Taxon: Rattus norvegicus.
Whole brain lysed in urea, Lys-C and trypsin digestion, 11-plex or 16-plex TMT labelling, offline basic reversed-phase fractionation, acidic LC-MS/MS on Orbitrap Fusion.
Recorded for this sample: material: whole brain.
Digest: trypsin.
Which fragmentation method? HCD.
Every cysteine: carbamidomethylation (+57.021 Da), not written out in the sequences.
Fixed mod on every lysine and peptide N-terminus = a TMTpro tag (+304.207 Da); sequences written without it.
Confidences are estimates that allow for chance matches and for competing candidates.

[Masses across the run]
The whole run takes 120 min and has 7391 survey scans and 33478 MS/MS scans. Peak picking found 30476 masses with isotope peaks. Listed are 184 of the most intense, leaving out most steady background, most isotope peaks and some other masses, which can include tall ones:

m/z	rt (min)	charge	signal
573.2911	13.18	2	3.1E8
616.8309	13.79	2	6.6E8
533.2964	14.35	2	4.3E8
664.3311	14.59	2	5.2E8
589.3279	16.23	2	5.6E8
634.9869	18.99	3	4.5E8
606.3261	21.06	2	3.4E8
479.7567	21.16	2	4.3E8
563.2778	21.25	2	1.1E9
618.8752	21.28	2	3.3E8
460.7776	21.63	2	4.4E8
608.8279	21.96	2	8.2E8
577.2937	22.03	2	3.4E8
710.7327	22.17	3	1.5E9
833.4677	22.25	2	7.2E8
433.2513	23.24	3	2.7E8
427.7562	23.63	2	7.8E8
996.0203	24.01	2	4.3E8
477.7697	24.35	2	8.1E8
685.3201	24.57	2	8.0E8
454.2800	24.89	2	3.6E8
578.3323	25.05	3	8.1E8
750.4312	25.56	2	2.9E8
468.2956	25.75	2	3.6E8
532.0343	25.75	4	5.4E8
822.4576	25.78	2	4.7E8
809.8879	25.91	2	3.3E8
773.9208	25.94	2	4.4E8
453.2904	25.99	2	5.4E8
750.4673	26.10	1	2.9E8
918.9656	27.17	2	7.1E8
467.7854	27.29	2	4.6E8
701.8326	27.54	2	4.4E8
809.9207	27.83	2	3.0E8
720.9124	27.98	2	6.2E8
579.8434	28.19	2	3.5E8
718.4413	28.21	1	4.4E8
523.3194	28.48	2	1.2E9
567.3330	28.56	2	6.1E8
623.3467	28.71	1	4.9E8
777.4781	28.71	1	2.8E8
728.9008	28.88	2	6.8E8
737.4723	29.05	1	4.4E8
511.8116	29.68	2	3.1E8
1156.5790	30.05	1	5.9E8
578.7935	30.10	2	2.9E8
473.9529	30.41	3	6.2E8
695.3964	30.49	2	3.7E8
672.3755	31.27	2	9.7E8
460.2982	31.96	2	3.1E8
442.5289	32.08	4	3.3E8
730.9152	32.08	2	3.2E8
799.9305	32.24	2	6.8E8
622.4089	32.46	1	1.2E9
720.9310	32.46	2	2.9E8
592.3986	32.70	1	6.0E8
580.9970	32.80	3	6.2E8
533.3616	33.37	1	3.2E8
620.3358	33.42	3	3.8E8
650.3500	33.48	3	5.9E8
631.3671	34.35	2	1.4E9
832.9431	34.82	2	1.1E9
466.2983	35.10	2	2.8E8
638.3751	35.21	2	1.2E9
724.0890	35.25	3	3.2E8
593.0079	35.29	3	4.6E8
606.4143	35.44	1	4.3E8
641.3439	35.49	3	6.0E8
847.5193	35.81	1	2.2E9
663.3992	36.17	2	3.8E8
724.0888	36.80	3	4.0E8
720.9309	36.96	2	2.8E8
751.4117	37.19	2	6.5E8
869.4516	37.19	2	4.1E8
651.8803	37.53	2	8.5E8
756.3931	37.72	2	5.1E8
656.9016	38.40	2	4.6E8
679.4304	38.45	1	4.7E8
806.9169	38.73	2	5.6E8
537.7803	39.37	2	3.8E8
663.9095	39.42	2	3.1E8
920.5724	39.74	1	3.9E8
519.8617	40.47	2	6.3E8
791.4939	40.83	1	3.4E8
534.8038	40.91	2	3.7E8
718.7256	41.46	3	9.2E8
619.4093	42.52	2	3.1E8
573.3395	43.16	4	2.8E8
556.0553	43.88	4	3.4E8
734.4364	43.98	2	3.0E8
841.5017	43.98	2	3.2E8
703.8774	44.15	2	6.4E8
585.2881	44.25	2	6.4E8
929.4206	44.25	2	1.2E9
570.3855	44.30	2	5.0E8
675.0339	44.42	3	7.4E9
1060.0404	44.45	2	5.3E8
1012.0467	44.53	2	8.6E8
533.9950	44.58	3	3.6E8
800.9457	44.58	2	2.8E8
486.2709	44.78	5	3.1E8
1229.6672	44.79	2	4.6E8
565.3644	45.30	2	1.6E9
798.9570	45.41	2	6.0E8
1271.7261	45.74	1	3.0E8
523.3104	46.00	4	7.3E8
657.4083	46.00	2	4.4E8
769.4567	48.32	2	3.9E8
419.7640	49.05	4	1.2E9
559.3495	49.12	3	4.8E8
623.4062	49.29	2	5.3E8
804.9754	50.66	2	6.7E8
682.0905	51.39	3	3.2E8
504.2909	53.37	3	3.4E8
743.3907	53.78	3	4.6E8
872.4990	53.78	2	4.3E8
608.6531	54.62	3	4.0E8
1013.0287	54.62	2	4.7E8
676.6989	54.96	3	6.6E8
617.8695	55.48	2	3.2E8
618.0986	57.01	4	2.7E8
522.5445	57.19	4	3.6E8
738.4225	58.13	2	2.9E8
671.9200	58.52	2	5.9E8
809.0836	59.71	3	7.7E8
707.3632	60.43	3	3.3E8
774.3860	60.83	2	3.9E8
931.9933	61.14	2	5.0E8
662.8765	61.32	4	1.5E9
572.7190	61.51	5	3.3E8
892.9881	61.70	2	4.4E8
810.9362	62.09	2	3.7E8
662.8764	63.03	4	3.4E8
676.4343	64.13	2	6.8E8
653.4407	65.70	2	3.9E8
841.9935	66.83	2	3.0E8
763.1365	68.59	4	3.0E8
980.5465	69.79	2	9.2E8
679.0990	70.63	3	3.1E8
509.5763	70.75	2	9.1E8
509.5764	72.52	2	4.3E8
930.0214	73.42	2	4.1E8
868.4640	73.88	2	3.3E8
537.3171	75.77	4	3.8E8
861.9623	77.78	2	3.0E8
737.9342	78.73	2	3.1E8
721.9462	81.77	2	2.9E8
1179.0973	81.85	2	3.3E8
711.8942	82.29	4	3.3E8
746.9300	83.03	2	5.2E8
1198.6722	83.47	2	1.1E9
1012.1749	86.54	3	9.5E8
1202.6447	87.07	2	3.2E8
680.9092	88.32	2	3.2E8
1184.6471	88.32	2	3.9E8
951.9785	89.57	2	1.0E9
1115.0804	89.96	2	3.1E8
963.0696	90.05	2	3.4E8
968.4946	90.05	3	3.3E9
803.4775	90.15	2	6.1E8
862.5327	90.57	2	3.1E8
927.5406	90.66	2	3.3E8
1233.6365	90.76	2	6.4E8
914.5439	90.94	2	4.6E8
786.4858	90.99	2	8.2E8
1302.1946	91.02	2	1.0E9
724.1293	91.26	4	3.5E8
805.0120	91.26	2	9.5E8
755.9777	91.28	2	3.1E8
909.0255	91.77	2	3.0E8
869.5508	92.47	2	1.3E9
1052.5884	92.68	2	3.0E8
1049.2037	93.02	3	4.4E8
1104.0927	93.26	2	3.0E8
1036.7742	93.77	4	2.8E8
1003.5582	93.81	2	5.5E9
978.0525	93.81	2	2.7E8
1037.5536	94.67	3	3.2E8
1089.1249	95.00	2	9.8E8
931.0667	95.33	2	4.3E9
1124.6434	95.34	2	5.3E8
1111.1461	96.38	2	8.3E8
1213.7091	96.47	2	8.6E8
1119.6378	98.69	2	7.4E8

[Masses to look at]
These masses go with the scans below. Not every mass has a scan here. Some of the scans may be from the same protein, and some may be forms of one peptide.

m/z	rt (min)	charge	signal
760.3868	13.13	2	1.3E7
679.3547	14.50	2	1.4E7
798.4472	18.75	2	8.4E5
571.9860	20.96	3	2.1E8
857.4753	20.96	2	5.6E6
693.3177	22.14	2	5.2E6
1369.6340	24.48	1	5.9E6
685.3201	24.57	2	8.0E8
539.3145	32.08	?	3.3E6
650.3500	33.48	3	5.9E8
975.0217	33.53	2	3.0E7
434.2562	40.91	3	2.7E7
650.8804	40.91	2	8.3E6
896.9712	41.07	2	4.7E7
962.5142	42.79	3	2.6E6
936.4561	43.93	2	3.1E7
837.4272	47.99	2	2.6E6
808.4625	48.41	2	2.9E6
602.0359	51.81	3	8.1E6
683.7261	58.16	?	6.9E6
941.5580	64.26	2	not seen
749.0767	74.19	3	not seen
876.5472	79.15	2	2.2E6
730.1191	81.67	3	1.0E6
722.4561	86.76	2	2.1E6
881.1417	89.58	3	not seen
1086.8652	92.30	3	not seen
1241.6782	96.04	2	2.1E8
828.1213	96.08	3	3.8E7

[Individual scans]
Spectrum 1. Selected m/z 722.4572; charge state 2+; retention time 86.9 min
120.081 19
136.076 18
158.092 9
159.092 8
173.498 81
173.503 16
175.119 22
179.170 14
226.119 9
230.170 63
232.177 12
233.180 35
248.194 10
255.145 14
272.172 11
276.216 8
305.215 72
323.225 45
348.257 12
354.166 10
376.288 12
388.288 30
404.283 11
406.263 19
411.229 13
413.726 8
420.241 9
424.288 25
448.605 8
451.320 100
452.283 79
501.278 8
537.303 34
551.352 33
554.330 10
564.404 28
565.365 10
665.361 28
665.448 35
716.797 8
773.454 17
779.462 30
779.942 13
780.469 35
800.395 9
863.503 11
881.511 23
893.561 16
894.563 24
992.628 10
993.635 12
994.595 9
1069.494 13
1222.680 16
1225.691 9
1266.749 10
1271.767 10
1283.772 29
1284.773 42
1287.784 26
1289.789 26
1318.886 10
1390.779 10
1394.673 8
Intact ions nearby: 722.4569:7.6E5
Peptide: FVLDTLK - confident, 98%
Annotation:
120.08: Imm-F
305.22: intact tag
424.29: a1
451.32: y1
452.28: b1
551.35: b2
564.40: y2
665.45: y3
779.46: b4
893.56: y5
992.63: y6
993.64: y6 isotope

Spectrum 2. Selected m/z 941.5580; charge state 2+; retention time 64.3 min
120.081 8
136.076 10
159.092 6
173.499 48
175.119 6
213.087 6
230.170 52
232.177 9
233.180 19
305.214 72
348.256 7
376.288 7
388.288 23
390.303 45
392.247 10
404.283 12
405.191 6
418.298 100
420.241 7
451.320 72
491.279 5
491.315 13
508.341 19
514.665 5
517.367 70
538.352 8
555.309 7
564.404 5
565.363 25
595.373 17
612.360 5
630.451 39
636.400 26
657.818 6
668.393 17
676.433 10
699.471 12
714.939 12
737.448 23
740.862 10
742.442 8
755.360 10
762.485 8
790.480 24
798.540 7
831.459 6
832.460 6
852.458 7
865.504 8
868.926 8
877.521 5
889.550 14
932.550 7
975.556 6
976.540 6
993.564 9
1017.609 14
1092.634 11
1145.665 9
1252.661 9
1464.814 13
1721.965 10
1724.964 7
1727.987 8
Peptide: IVICVQQTANK - confident, 99%
Annotation:
305.21: intact tag
390.30: a1
418.30: b1
451.32: y1
517.37: b2
565.36: y2
630.45: b3
636.40: y3
737.45: y4
762.49: a4
790.48: b4
865.50: y5
889.55: b5
932.55: prec-H2O^2
975.56: y6-H2O
976.54: y6-NH3
993.56: y6
1017.61: b6
1092.63: y7
1145.67: b7
1252.66: y8
1464.81: y10

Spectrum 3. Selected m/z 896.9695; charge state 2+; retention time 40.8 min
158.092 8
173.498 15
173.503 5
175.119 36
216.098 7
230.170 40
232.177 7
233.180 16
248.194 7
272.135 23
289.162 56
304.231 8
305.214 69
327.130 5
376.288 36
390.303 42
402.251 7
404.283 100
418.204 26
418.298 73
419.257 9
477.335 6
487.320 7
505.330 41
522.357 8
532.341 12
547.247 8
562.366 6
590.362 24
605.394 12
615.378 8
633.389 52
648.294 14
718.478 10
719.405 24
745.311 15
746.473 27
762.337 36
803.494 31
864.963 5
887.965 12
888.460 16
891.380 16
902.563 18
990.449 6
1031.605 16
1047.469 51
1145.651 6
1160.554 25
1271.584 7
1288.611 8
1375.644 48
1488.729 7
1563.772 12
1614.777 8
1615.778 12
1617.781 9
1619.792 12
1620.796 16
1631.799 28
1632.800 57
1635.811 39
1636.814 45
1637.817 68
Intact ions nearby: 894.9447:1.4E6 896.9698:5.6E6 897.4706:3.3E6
Peptide: LSQIGVENTEENR - confident, 99%
Annotation:
158.09: y1-NH3
175.12: y1
216.10: internal SQ
272.14: y2-NH3
289.16: y2
305.21: intact tag
390.30: a1
418.20: y3
418.30: b1
477.34: a2
487.32: b2-H2O
505.33: b2
547.25: y4
605.39: a3
615.38: b3-H2O
633.39: b3
648.29: y5
718.48: a4
745.31: y6-NH3
746.47: b4
762.34: y6
803.49: b5
887.97: prec-H2O^2
888.46: prec-NH3^2
891.38: y7
902.56: b6
990.45: y8
1031.61: b7
1047.47: y9
1145.65: b8
1160.55: y10
1271.58: y11-NH3
1288.61: y11
1375.64: y12

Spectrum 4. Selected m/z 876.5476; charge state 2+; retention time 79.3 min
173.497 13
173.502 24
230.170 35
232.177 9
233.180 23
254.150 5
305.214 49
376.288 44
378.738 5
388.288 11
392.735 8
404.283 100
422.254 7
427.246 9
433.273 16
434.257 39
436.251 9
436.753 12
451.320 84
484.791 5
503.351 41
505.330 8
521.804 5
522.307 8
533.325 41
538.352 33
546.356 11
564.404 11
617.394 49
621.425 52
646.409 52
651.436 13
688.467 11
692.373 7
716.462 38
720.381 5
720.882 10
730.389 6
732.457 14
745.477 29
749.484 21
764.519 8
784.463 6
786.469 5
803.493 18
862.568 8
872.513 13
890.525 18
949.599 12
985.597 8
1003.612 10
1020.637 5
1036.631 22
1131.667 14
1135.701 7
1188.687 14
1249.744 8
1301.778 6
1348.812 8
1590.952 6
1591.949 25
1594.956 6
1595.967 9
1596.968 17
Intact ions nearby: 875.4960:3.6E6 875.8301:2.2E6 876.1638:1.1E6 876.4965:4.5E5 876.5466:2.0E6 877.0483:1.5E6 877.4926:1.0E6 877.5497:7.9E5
Peptide: VVNVSSLQGLK - confident, 99%
Annotation:
305.21: intact tag
376.29: a1
404.28: b1
451.32: y1
503.35: b2
564.40: y2
617.39: b3
621.43: y3
688.47: a4
716.46: b4
732.46: y4-NH3
749.48: y4
786.47: b5-NH3
803.49: b5
862.57: y5
872.51: b6-H2O
890.53: b6
949.60: y6
985.60: b7-H2O
1003.61: b7
1036.63: y7
1131.67: b8
1135.70: y8
1188.69: b9
1249.74: y9
1301.78: b10
1348.81: y10

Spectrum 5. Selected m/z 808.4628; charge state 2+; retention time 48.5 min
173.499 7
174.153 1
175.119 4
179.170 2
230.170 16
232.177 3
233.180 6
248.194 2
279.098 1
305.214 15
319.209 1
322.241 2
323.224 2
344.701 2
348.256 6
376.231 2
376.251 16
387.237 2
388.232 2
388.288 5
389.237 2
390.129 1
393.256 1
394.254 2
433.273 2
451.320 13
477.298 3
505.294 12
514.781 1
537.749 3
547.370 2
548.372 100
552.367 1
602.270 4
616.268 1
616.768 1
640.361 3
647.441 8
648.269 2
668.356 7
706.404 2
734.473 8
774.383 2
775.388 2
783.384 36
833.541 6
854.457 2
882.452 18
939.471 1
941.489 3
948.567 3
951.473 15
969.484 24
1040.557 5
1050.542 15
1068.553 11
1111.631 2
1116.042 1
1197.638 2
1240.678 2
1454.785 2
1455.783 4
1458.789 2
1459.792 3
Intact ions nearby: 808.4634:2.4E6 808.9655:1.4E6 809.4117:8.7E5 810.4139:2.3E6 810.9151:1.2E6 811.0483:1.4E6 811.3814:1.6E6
Peptide: AEYDVSVPK - confident, 99%
Annotation:
279.10: internal YD
305.21: intact tag
348.26: a1
376.25: b1
451.32: y1
477.30: a2
505.29: b2
548.37: y2
640.36: a3
647.44: y3
668.36: b3
734.47: y4
783.38: b4
833.54: y5
854.46: a5
882.45: b5
941.49: a6
948.57: y6
951.47: b6-H2O
969.48: b6
1040.56: a7
1050.54: b7-H2O
1068.55: b7
1111.63: y7
1240.68: y8

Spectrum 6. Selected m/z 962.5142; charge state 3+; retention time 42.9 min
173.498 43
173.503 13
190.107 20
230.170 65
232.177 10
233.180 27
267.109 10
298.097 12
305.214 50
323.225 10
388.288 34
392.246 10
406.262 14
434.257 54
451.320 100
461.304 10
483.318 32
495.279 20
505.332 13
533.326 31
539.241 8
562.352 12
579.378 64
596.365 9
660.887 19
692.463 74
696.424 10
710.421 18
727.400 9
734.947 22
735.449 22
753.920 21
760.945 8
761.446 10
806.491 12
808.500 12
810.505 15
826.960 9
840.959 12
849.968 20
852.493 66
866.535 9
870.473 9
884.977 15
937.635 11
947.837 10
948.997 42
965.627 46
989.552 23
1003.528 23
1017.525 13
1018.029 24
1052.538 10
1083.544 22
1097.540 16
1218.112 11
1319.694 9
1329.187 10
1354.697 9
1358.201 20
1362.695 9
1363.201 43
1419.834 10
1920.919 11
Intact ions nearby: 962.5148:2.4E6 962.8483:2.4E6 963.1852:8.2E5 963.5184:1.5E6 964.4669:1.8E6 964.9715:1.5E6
Peptide: EVKPEEVTCSEHCLQK - confident, 99%
Annotation:
267.11: internal EH
298.10: internal HC
305.21: intact tag
406.26: a1
434.26: b1
451.32: y1
483.32: b3^2
495.28: y5^2
505.33: a2
533.33: b2
539.24: internal HCLQ
562.35: y2-NH3
579.38: y2
596.37: b5^2
660.89: b6^2
692.46: y3
710.42: b7^2
760.95: b8^2
761.45: b8^2 isotope
840.96: b9^2
852.49: y4
937.64: a3
949.00: b11^2
965.63: b3
989.55: y5
1017.53: b12^2
1018.03: b12^2 isotope
1097.54: b13^2
1218.11: b15^2
1419.83: b7
1920.92: y13

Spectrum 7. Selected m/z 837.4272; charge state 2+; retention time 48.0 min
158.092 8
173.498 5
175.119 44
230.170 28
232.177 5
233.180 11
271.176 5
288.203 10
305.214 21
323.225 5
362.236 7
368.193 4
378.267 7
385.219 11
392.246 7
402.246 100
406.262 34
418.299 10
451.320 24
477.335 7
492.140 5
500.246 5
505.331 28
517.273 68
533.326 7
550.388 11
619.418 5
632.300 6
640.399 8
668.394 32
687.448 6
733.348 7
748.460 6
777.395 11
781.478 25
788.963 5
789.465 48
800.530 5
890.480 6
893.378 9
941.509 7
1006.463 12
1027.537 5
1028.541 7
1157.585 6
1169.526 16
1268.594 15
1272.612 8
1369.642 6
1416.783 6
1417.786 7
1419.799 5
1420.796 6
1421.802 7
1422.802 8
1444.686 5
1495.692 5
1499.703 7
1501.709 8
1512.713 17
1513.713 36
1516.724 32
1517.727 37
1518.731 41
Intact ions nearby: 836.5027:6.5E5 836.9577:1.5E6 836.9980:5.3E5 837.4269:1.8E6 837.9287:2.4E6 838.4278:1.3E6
Peptide: TVYLCTDDNLR - confident, 99%
Annotation:
158.09: y1-NH3
175.12: y1
271.18: y2-NH3
288.20: y2
305.21: intact tag
378.27: a1
385.22: y3-NH3
402.25: y3
406.26: b1
477.34: a2
492.14: internal CTDD
500.25: y4-NH3
505.33: b2
517.27: y4
632.30: y5
640.40: a3
668.39: b3
733.35: y6
781.48: b4
893.38: y7
941.51: b5
1006.46: y8
1157.59: b7
1169.53: y9
1268.59: y10
1272.61: b8

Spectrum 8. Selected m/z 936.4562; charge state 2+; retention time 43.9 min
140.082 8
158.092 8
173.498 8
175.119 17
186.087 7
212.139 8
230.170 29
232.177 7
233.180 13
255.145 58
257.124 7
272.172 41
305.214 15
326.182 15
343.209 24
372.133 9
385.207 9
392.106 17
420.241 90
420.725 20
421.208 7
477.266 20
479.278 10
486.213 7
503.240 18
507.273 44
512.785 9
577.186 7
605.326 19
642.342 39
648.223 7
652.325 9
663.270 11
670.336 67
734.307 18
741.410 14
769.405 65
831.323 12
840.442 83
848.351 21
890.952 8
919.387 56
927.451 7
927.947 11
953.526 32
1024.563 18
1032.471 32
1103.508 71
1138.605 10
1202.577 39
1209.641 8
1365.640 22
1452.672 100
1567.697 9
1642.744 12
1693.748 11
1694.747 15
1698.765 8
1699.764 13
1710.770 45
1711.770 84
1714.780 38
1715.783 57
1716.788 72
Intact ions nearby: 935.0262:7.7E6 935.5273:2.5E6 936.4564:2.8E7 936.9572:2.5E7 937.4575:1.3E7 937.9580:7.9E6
Peptide: DSYVAIANACCAPR - confident, 99%
Annotation:
158.09: y1-NH3
175.12: y1
186.09: internal AN
255.15: y2-NH3
257.12: internal ANA
272.17: y2
305.21: intact tag
326.18: y3-NH3
343.21: y3
392.11: internal ACC
420.24: b1
421.21: internal SYVA
479.28: a2
486.21: y4-NH3
503.24: y4
507.27: b2
642.34: a3
652.33: b3-H2O
663.27: y5
670.34: b3
734.31: y6
741.41: a4
769.41: b4
831.32: y7-NH3
840.44: b5
848.35: y7
919.39: y8
927.45: prec-H2O^2
927.95: prec-NH3^2
953.53: b6
1024.56: b7
1032.47: y9
1103.51: y10
1138.61: b8
1202.58: y11
1209.64: b9
1365.64: y12
1452.67: y13

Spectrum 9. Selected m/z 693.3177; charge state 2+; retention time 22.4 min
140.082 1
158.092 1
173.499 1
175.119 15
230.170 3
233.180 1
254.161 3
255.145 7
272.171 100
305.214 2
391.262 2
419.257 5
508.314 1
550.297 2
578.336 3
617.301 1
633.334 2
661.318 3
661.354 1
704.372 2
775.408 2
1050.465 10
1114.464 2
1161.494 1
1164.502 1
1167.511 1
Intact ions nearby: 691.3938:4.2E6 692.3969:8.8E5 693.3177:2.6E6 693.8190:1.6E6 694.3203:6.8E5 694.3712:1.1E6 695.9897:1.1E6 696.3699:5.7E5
Peptide: NMM(ox)AACDPR - confident, 98%
Annotation:
158.09: y1-NH3
175.12: y1
254.16: y2-H2O
255.15: y2-NH3
272.17: y2
305.21: intact tag
391.26: a1
419.26: b1
550.30: b2
633.33: b3-CH4SO
661.32: prec-CH4SO^2
704.37: b4-CH4SO
775.41: b5-CH4SO
1050.47: b7-CH4SO
1114.46: b7

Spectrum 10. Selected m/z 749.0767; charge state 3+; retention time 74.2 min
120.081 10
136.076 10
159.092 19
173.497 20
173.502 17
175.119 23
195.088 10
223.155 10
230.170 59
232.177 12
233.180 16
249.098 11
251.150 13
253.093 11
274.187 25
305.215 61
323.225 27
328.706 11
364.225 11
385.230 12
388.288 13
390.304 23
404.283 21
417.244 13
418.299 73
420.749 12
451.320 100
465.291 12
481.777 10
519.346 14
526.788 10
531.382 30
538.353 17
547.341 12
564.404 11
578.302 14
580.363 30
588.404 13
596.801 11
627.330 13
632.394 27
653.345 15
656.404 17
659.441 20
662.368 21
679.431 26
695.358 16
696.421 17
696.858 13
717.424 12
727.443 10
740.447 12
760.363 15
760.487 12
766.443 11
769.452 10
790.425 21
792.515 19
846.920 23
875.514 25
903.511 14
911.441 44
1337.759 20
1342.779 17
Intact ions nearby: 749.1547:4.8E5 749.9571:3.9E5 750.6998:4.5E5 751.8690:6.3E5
Peptide: VLDHAM(ox)EAEHLVEK - confident, 99%
Annotation:
305.22: intact tag
385.23: b4^2
404.28: b1
420.75: b5^2
451.32: y1
465.29: y5^2
580.36: y2
632.39: b3
679.43: y3
769.45: b4
792.52: y4

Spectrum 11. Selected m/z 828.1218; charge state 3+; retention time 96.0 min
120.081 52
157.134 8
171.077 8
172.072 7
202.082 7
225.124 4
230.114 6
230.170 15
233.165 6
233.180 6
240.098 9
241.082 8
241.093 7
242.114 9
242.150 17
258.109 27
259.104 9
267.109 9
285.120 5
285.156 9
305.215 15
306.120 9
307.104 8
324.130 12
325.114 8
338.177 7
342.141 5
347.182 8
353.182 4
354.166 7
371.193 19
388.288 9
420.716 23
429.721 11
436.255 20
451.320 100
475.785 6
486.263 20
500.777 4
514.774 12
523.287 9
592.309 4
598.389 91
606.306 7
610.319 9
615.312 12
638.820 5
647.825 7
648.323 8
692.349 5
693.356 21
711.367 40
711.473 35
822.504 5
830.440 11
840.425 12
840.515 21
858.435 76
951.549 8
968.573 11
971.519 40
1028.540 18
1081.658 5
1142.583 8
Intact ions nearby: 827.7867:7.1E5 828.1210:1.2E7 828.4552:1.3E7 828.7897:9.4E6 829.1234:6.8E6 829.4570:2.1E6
Peptide: MSSTFIGNSTAIQELFK - confident, 99%
Annotation:
120.08: Imm-F
172.07: internal GN
202.08: internal NS
230.11: internal QE-CO
240.10: internal QE-H2O
241.09: internal GNS-H2O
242.15: internal IQ
258.11: internal QE
259.10: internal GNS
285.16: internal IGN
305.22: intact tag
353.18: internal IQE-H2O
371.19: internal IQE
436.26: b1
451.32: y1
475.79: y5-H2O^2
523.29: b2
592.31: b3-H2O
598.39: y2
610.32: b3
693.36: b4-H2O
711.37: b4
711.47: y3
822.50: y4-H2O
830.44: a5
840.43: b5-H2O
840.52: y4
858.44: b5
951.55: y5-NH3
968.57: y5
971.52: b6
1028.54: b7
1081.66: y6
1142.58: b8

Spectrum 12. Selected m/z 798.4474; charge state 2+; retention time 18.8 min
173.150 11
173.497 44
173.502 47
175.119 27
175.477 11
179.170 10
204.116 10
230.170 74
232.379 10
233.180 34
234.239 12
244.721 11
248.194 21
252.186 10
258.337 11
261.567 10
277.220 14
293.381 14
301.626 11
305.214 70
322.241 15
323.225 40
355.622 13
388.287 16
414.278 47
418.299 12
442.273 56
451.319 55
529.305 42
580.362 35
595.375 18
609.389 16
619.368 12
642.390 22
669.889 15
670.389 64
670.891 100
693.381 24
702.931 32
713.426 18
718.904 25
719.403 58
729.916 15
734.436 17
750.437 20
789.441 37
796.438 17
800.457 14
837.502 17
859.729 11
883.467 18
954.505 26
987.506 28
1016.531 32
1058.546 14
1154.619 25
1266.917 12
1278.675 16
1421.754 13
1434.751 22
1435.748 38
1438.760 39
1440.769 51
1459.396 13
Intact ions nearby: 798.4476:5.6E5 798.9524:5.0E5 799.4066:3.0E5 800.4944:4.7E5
Peptide: HSLASTDEK - confident, 99%
Annotation:
305.21: intact tag
414.28: a1
442.27: b1
451.32: y1
529.31: b2
580.36: y2
642.39: b3
713.43: b4
789.44: prec-H2O^2
796.44: y4
800.46: b5
883.47: y5
954.51: y6
1016.53: b7
1154.62: y8

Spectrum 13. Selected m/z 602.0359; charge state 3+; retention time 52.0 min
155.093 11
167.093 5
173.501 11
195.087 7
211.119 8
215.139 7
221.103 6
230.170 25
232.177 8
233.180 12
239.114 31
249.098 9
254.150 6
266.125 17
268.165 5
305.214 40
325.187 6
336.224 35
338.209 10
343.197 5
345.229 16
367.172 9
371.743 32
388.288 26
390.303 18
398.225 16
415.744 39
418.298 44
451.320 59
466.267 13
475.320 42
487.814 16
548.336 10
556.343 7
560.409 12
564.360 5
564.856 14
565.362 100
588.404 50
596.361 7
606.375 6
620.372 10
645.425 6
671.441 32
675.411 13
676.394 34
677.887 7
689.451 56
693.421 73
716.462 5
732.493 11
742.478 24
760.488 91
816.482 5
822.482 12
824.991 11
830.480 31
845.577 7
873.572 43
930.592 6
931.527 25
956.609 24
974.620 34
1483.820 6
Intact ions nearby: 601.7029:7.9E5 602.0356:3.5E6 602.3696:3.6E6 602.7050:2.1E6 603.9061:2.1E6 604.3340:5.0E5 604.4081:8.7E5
Peptide: IGITAITHQNK - confident, 99%
Annotation:
211.12: internal TH-CO
215.14: internal IT
221.10: internal TH-H2O
239.11: internal TH
266.13: internal HQ
305.21: intact tag
343.20: internal GITA
367.17: internal THQ
390.30: a1
415.74: y4^2
418.30: b1
451.32: y1
466.27: y5^2
475.32: b2
548.34: y2-NH3
556.34: b8^2
560.41: a3
565.36: y2
588.40: b3
596.36: prec-NH3^3
620.37: b9^2
671.44: b4-H2O
675.41: y3-H2O
676.39: y3-NH3
689.45: b4
693.42: y3
732.49: a5
742.48: b5-H2O
760.49: b5
830.48: y4
845.58: a6
873.57: b6
931.53: y5
956.61: b7-H2O
974.62: b7

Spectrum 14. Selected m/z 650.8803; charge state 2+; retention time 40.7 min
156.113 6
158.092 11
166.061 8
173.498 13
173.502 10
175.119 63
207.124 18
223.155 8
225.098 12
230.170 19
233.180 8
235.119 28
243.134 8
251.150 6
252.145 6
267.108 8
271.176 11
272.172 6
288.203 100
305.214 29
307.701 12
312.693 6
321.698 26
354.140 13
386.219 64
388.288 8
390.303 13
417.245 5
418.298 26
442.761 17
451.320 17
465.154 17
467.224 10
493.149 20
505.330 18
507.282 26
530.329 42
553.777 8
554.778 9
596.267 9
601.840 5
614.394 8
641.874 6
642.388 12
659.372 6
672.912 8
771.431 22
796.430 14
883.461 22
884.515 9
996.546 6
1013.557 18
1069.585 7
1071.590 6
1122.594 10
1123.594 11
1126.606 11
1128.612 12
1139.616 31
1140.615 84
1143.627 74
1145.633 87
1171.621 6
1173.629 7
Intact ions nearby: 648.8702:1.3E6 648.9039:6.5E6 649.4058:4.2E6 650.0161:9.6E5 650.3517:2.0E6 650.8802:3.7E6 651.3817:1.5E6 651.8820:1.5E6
Peptide: LSHELELR - confident, 99%
Annotation:
158.09: y1-NH3
175.12: y1
225.10: internal SH
243.13: internal EL
267.11: internal HE
271.18: y2-NH3
288.20: y2
305.21: intact tag
354.14: internal SHE
386.22: b4^2
390.30: a1
417.25: y3
418.30: b1
442.76: b5^2
467.22: internal SHEL
505.33: b2
507.28: b6^2
530.33: y4
614.39: a3
641.87: prec-H2O^2
642.39: b3
659.37: y5
771.43: b4
796.43: y6
883.46: y7
884.52: b5
1013.56: b6

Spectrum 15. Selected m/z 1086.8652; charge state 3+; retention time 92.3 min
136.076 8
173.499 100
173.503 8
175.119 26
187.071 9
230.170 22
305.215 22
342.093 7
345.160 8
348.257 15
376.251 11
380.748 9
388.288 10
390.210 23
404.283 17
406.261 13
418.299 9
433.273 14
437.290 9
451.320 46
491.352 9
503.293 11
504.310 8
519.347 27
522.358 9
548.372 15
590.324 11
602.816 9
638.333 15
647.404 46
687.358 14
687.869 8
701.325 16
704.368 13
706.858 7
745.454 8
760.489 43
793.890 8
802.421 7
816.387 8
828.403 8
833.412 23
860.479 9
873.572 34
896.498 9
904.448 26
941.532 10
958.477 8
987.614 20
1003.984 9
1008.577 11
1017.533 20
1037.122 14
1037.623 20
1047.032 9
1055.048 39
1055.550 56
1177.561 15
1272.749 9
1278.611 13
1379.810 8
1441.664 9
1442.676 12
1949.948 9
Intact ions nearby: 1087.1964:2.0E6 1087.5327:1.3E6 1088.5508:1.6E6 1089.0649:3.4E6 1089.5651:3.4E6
Peptide: TLQLLNVGEEDDGEYTCLAENSLGSAR - confident, 99%
Annotation:
136.08: Imm-Y
175.12: y1
305.22: intact tag
345.16: internal CLA
390.21: y4
406.26: b1
491.35: a2
503.29: y5
519.35: b2
590.32: y6
647.40: b3
704.37: y7
760.49: b4
816.39: y8-NH3
833.41: y8
873.57: b5
904.45: y9
987.61: b6
1017.53: y10
1177.56: y11
1272.75: b9
1278.61: y12
1441.66: y13
1442.68: y13 isotope

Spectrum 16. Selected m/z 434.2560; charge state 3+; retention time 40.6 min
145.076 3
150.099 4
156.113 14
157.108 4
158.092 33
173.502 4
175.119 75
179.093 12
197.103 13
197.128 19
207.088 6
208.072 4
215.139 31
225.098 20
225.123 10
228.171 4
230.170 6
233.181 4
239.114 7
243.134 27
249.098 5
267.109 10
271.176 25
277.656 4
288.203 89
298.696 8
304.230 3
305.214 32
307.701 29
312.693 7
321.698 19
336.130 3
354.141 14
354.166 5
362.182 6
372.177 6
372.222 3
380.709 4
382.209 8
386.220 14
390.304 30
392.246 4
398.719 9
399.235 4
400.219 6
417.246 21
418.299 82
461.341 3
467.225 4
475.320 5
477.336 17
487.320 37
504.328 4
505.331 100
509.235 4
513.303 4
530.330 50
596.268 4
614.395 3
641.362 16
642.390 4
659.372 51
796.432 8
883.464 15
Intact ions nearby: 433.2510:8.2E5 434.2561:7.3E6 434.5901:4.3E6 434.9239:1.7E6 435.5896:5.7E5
Same neutral mass as scan 14, at another charge and at about the same time. Recurring here: scan 14's b4^2, y1, y2, y3, y4, y5, y6 and y7.
Peptide: LSHELELR - confident, 99%
Annotation:
157.11: y1-H2O
158.09: y1-NH3
175.12: y1
197.10: internal SH-CO
207.09: internal SH-H2O
215.14: internal EL-CO
225.10: internal SH
225.12: internal EL-H2O
239.11: internal HE-CO
243.13: internal EL
249.10: internal HE-H2O
267.11: internal HE
271.18: y2-NH3
288.20: y2
305.21: intact tag
312.69: b3-H2O^2
321.70: b3^2
336.13: internal SHE-H2O
354.14: internal SHE
354.17: internal ELE-H2O
372.18: internal ELE
386.22: b4^2
390.30: a1
398.72: y6^2
399.24: y3-H2O
400.22: y3-NH3
417.25: y3
418.30: b1
467.23: internal SHEL
477.34: a2
487.32: b2-H2O
505.33: b2
509.24: internal HELE
513.30: y4-NH3
530.33: y4
614.40: a3
641.36: y5-H2O
642.39: b3
659.37: y5
796.43: y6
883.46: y7

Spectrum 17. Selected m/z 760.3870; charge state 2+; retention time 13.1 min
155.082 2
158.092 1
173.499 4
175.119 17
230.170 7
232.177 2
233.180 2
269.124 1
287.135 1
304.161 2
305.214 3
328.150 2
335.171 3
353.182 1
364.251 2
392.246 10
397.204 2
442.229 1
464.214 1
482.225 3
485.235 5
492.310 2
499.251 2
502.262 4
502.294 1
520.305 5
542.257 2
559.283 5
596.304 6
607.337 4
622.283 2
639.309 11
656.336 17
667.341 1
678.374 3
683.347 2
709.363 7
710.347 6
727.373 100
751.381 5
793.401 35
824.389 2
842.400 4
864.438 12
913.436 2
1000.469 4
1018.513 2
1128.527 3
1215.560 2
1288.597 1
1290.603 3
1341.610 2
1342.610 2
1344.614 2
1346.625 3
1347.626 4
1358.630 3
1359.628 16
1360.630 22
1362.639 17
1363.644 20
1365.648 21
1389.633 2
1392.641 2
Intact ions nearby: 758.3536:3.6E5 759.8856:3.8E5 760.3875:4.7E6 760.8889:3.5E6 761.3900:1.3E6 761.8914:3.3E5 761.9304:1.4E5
Peptide: SQSADAPGPTER - confident, 99%
Annotation:
155.08: internal PG
158.09: y1-NH3
175.12: y1
287.14: y2-NH3
304.16: y2
305.21: intact tag
328.15: internal PTE
353.18: internal PGPT
364.25: a1
392.25: b1
482.23: internal PGPTE
485.24: y4-NH3
492.31: a2
502.26: y4
502.29: b2-H2O
520.31: b2
542.26: y5-NH3
559.28: y5
607.34: b3
639.31: y6-NH3
656.34: y6
678.37: b4
709.36: y7-H2O
710.35: y7-NH3
727.37: y7
751.38: prec-H2O^2
793.40: b5
824.39: y8-H2O
842.40: y8
864.44: b6
913.44: y9
1000.47: y10
1018.51: b8
1128.53: y11

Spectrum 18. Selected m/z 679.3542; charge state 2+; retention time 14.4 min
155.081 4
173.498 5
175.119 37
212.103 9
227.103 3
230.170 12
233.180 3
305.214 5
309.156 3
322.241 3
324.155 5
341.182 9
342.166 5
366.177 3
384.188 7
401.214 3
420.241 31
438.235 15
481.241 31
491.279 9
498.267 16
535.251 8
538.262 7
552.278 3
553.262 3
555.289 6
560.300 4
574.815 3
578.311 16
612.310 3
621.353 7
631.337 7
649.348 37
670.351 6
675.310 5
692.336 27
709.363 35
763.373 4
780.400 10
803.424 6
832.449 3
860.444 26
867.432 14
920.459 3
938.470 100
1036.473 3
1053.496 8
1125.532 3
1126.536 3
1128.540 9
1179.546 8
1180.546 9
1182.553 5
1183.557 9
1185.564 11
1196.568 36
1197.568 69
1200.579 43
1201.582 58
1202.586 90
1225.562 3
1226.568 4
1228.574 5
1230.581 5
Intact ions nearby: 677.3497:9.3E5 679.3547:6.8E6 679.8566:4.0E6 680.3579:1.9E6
Peptide: DASAPGGPPER - confident, 99%
Annotation:
155.08: internal PG
175.12: y1
212.10: internal PGG
227.10: internal PE
305.21: intact tag
309.16: internal PGGP
324.16: internal PPE
384.19: y3-NH3
401.21: y3
420.24: b1
481.24: y4-NH3
491.28: b2
498.27: y4
535.25: internal PGGPPE
538.26: y5-NH3
555.29: y5
560.30: b3-H2O
578.31: b3
612.31: y6
621.35: a4
631.34: b4-H2O
649.35: b4
670.35: prec-H2O^2
692.34: y7-NH3
709.36: y7
763.37: y8-NH3
780.40: y8
803.42: b6
832.45: a7
860.44: b7
867.43: y9
920.46: y10-H2O
938.47: y10

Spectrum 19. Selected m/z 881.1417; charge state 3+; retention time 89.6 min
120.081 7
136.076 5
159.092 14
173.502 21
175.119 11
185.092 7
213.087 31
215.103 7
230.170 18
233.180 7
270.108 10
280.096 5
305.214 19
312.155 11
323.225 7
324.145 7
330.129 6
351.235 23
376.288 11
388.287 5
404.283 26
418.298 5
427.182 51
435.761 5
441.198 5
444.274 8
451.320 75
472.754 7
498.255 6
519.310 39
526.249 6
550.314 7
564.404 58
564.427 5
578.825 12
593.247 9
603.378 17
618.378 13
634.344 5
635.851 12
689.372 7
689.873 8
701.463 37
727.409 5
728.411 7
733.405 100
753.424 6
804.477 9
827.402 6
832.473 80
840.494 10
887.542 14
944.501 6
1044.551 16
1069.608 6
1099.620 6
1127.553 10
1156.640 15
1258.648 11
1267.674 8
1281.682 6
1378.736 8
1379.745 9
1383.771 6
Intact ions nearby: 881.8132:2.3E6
Peptide: VDVDVPDVDVQGPDWHLK - confident, 99%
Annotation:
159.09: Imm-W
185.09: internal PD-CO
213.09: internal PD
215.10: internal DV
270.11: internal GPD
305.21: intact tag
312.16: internal DVP
324.15: internal WH
330.13: internal DVD
351.24: y3^2
376.29: a1
404.28: b1
427.18: internal DVPD
435.76: y4-NH3^2
444.27: y4^2
451.32: y1
519.31: b2
526.25: internal PDVDV
550.31: y6^2
564.40: y2
578.83: y7^2
618.38: b3
634.34: y8-NH3^2
701.46: y3
733.41: b4
804.48: a5
832.47: b5
887.54: y4
1044.55: b7
1099.62: y6
1156.64: y7
1258.65: b9
1267.67: y8-NH3
1383.77: y9

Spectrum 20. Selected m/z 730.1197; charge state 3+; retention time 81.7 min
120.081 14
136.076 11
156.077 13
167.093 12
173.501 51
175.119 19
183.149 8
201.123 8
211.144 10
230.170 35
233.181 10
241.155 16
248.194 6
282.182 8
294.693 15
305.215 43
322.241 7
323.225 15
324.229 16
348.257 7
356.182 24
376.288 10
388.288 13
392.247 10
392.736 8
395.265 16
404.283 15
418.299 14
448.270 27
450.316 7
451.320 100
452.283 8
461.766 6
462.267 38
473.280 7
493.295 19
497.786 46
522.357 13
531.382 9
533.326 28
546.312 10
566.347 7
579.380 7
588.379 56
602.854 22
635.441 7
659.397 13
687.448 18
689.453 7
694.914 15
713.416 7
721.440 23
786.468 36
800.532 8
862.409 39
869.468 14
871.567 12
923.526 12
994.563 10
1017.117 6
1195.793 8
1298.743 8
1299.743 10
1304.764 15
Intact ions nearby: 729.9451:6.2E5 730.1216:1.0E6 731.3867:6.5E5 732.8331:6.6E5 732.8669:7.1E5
Peptide: VEPVGHAPLLALVHK - confident, 99%
Annotation:
183.15: internal PL-CO
211.14: internal PL
282.18: internal APL
294.69: y2^2
305.22: intact tag
324.23: internal PLL
376.29: a1
395.27: internal APLL
404.28: b1
451.32: y1
462.27: b6^2
497.79: b7^2
533.33: b2
546.31: b8^2
588.38: y2
602.85: b9^2
659.40: b10^2
687.45: y3
694.91: b11^2
786.47: b5
800.53: y4
871.57: y5
923.53: b6
994.56: b7

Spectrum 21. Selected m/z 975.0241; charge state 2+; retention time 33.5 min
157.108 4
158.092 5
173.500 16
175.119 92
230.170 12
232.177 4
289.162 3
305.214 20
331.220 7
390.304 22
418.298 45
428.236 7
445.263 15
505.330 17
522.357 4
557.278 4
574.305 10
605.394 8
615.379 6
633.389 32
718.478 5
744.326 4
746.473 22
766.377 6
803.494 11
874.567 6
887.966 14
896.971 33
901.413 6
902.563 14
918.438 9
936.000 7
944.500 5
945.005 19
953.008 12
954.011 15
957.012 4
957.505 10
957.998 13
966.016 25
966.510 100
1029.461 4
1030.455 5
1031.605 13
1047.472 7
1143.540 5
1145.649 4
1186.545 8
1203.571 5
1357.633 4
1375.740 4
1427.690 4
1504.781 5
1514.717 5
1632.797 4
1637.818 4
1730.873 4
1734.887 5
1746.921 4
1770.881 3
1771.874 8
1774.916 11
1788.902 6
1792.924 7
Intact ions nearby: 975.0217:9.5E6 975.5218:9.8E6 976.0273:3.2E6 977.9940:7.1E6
Against scan 3, the neutral mass is about 156.11 Da heavier. Shared peaks include that scan's b2, b3, b4, b5, b6, b7, b8 and y1. Shifted by that mass: scan 3's y2 to 445.26 (y3 here), y3 to 574.31 (y4 here), y6 to 918.44 (y7 here), y7 to 1047.47 (y8 here), y9 to 1203.57 (y10 here).
Peptide: LSQIGVENTEENRR - confident, 99%
Annotation:
157.11: y1-H2O
158.09: y1-NH3
175.12: y1
305.21: intact tag
331.22: y2
390.30: a1
418.30: b1
428.24: y3-NH3
445.26: y3
505.33: b2
557.28: y4-NH3
574.31: y4
605.39: a3
615.38: b3-H2O
633.39: b3
718.48: a4
746.47: b4
766.38: y13^2
803.49: b5
874.57: a6
887.97: b13^2
901.41: y7-NH3
902.56: b6
918.44: y7
966.02: prec-H2O^2
966.51: prec-NH3^2
1029.46: y8-H2O
1030.46: y8-NH3
1031.61: b7
1047.47: y8
1145.65: b8
1186.55: y10-NH3
1203.57: y10
1375.74: b10
1427.69: y12-NH3
1504.78: b11
1514.72: y13-NH3
1746.92: a13
1774.92: b13

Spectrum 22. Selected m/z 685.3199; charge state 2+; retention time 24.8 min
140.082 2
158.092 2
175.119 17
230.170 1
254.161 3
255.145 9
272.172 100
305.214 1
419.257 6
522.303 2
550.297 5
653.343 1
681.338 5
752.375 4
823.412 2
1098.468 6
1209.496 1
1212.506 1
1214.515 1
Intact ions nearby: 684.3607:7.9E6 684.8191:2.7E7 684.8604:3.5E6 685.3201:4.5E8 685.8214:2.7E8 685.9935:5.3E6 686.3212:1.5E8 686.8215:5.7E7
Compared with scan 9, the neutral mass is about 16.00 Da lighter. Shared peaks include that scan's b1, b2, y1 and y2. Moved by the same mass: that scan's b7 to 1098.47.
Peptide: NMMAACDPR - confident, 99%
Annotation:
158.09: y1-NH3
175.12: y1
254.16: y2-H2O
255.15: y2-NH3
272.17: y2
305.21: intact tag
419.26: b1
522.30: a2
550.30: b2
653.34: a3
681.34: b3
752.38: b4
823.41: b5
1098.47: b7

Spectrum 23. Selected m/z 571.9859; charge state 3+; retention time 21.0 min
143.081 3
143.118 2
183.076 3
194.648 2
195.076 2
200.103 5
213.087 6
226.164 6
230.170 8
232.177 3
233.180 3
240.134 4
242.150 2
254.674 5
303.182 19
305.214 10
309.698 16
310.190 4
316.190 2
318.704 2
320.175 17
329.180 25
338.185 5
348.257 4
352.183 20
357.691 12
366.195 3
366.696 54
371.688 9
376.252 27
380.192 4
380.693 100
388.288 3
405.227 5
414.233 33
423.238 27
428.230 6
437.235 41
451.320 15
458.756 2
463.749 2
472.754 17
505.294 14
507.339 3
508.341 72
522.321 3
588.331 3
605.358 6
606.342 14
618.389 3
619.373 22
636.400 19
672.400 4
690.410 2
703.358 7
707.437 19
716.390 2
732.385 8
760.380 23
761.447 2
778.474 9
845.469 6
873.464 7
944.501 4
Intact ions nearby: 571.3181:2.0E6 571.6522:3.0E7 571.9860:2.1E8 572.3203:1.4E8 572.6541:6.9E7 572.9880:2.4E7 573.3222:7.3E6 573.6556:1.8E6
Peptide: AEM(ox)NGLAAQGK - confident, 99%
Annotation:
226.16: y1^2
242.15: internal GLA
254.67: y2^2
305.21: intact tag
310.19: y3-NH3^2
318.70: y3^2
348.26: a1
376.25: b1
451.32: y1
505.29: b2
508.34: y2
588.33: b3-CH4SO
618.39: y3-H2O
619.37: y3-NH3
636.40: y3
690.41: y4-NH3
707.44: y4
761.45: y5-NH3
778.47: y5

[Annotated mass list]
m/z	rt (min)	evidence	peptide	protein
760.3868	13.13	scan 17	SQSADAPGPTER	Homer3
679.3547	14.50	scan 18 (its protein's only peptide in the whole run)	DASAPGGPPER	Lnpk (rests on one peptide)
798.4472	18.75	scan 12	HSLASTDEK	Lrp1
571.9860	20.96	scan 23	AEM(ox)NGLAAQGK	Aldoc
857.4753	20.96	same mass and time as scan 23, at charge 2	AEM(ox)NGLAAQGK	Aldoc
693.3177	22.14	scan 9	NMM(ox)AACDPR	Tubb3 (or a close relative)
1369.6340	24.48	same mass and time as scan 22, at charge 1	NMMAACDPR	Tubb3 (or a close relative)
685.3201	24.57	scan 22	NMMAACDPR	Tubb3 (or a close relative)
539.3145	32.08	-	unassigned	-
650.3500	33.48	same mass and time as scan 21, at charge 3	LSQIGVENTEENRR	Aldoc
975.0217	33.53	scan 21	LSQIGVENTEENRR	Aldoc
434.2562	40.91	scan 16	LSHELELR	Sptbn2
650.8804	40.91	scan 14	LSHELELR	Sptbn2
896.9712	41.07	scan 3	LSQIGVENTEENR	Aldoc
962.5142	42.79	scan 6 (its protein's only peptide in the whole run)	EVKPEEVTCSEHCLQK	Timm9 (rests on one peptide)
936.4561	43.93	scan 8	DSYVAIANACCAPR	Slc32a1
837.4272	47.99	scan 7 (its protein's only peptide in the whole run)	TVYLCTDDNLR	Adgrb3 (rests on one peptide)
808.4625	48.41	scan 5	AEYDVSVPK	Ahnak
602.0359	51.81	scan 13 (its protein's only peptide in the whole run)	IGITAITHQNK	Epha4 (rests on one peptide)
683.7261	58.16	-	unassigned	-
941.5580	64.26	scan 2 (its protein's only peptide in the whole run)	IVICVQQTANK	Rabgap1 (rests on one peptide)
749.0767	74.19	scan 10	VLDHAM(ox)EAEHLVEK	Sptbn2
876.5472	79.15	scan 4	VVNVSSLQGLK	Cbr3
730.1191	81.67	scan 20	VEPVGHAPLLALVHK	Trip12
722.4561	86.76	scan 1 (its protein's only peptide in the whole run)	FVLDTLK	Ephx2 (rests on one peptide)
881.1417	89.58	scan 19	VDVDVPDVDVQGPDWHLK	Ahnak
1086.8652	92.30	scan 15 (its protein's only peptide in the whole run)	TLQLLNVGEEDDGEYTCLAENSLGSAR	L1cam (rests on one peptide)
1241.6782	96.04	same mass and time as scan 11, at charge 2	MSSTFIGNSTAIQELFK	Tubb3
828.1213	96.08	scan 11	MSSTFIGNSTAIQELFK	Tubb3

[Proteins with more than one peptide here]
- Scans 3, 21 and 23: 3 peptides of Fructose-bisphosphate aldolase C (Aldoc, P09117). These scans cover residues 44-57 and 332-342 of its 363 residues.
- Scans 5 and 19: 2 peptides of AHNAK nucleoprotein (Ahnak, A0ABK0LFP9). These scans cover residues 1618-1626 and 2439-2456 of its 5678 residues.
- Scans 9, 11 and 22: 2 peptides of Tubulin beta-3 chain (Tubb3, Q4QRB4). These scans cover residues 298-306 and 363-379 of its 450 residues. 1 of the peptides could also come from a close relative.
- Scans 10, 14 and 16: 2 peptides of Spectrin beta chain, non-erythrocytic 2 (Sptbn2, Q9QWN8). These scans cover residues 296-309 and 1573-1580 of its 2388 residues.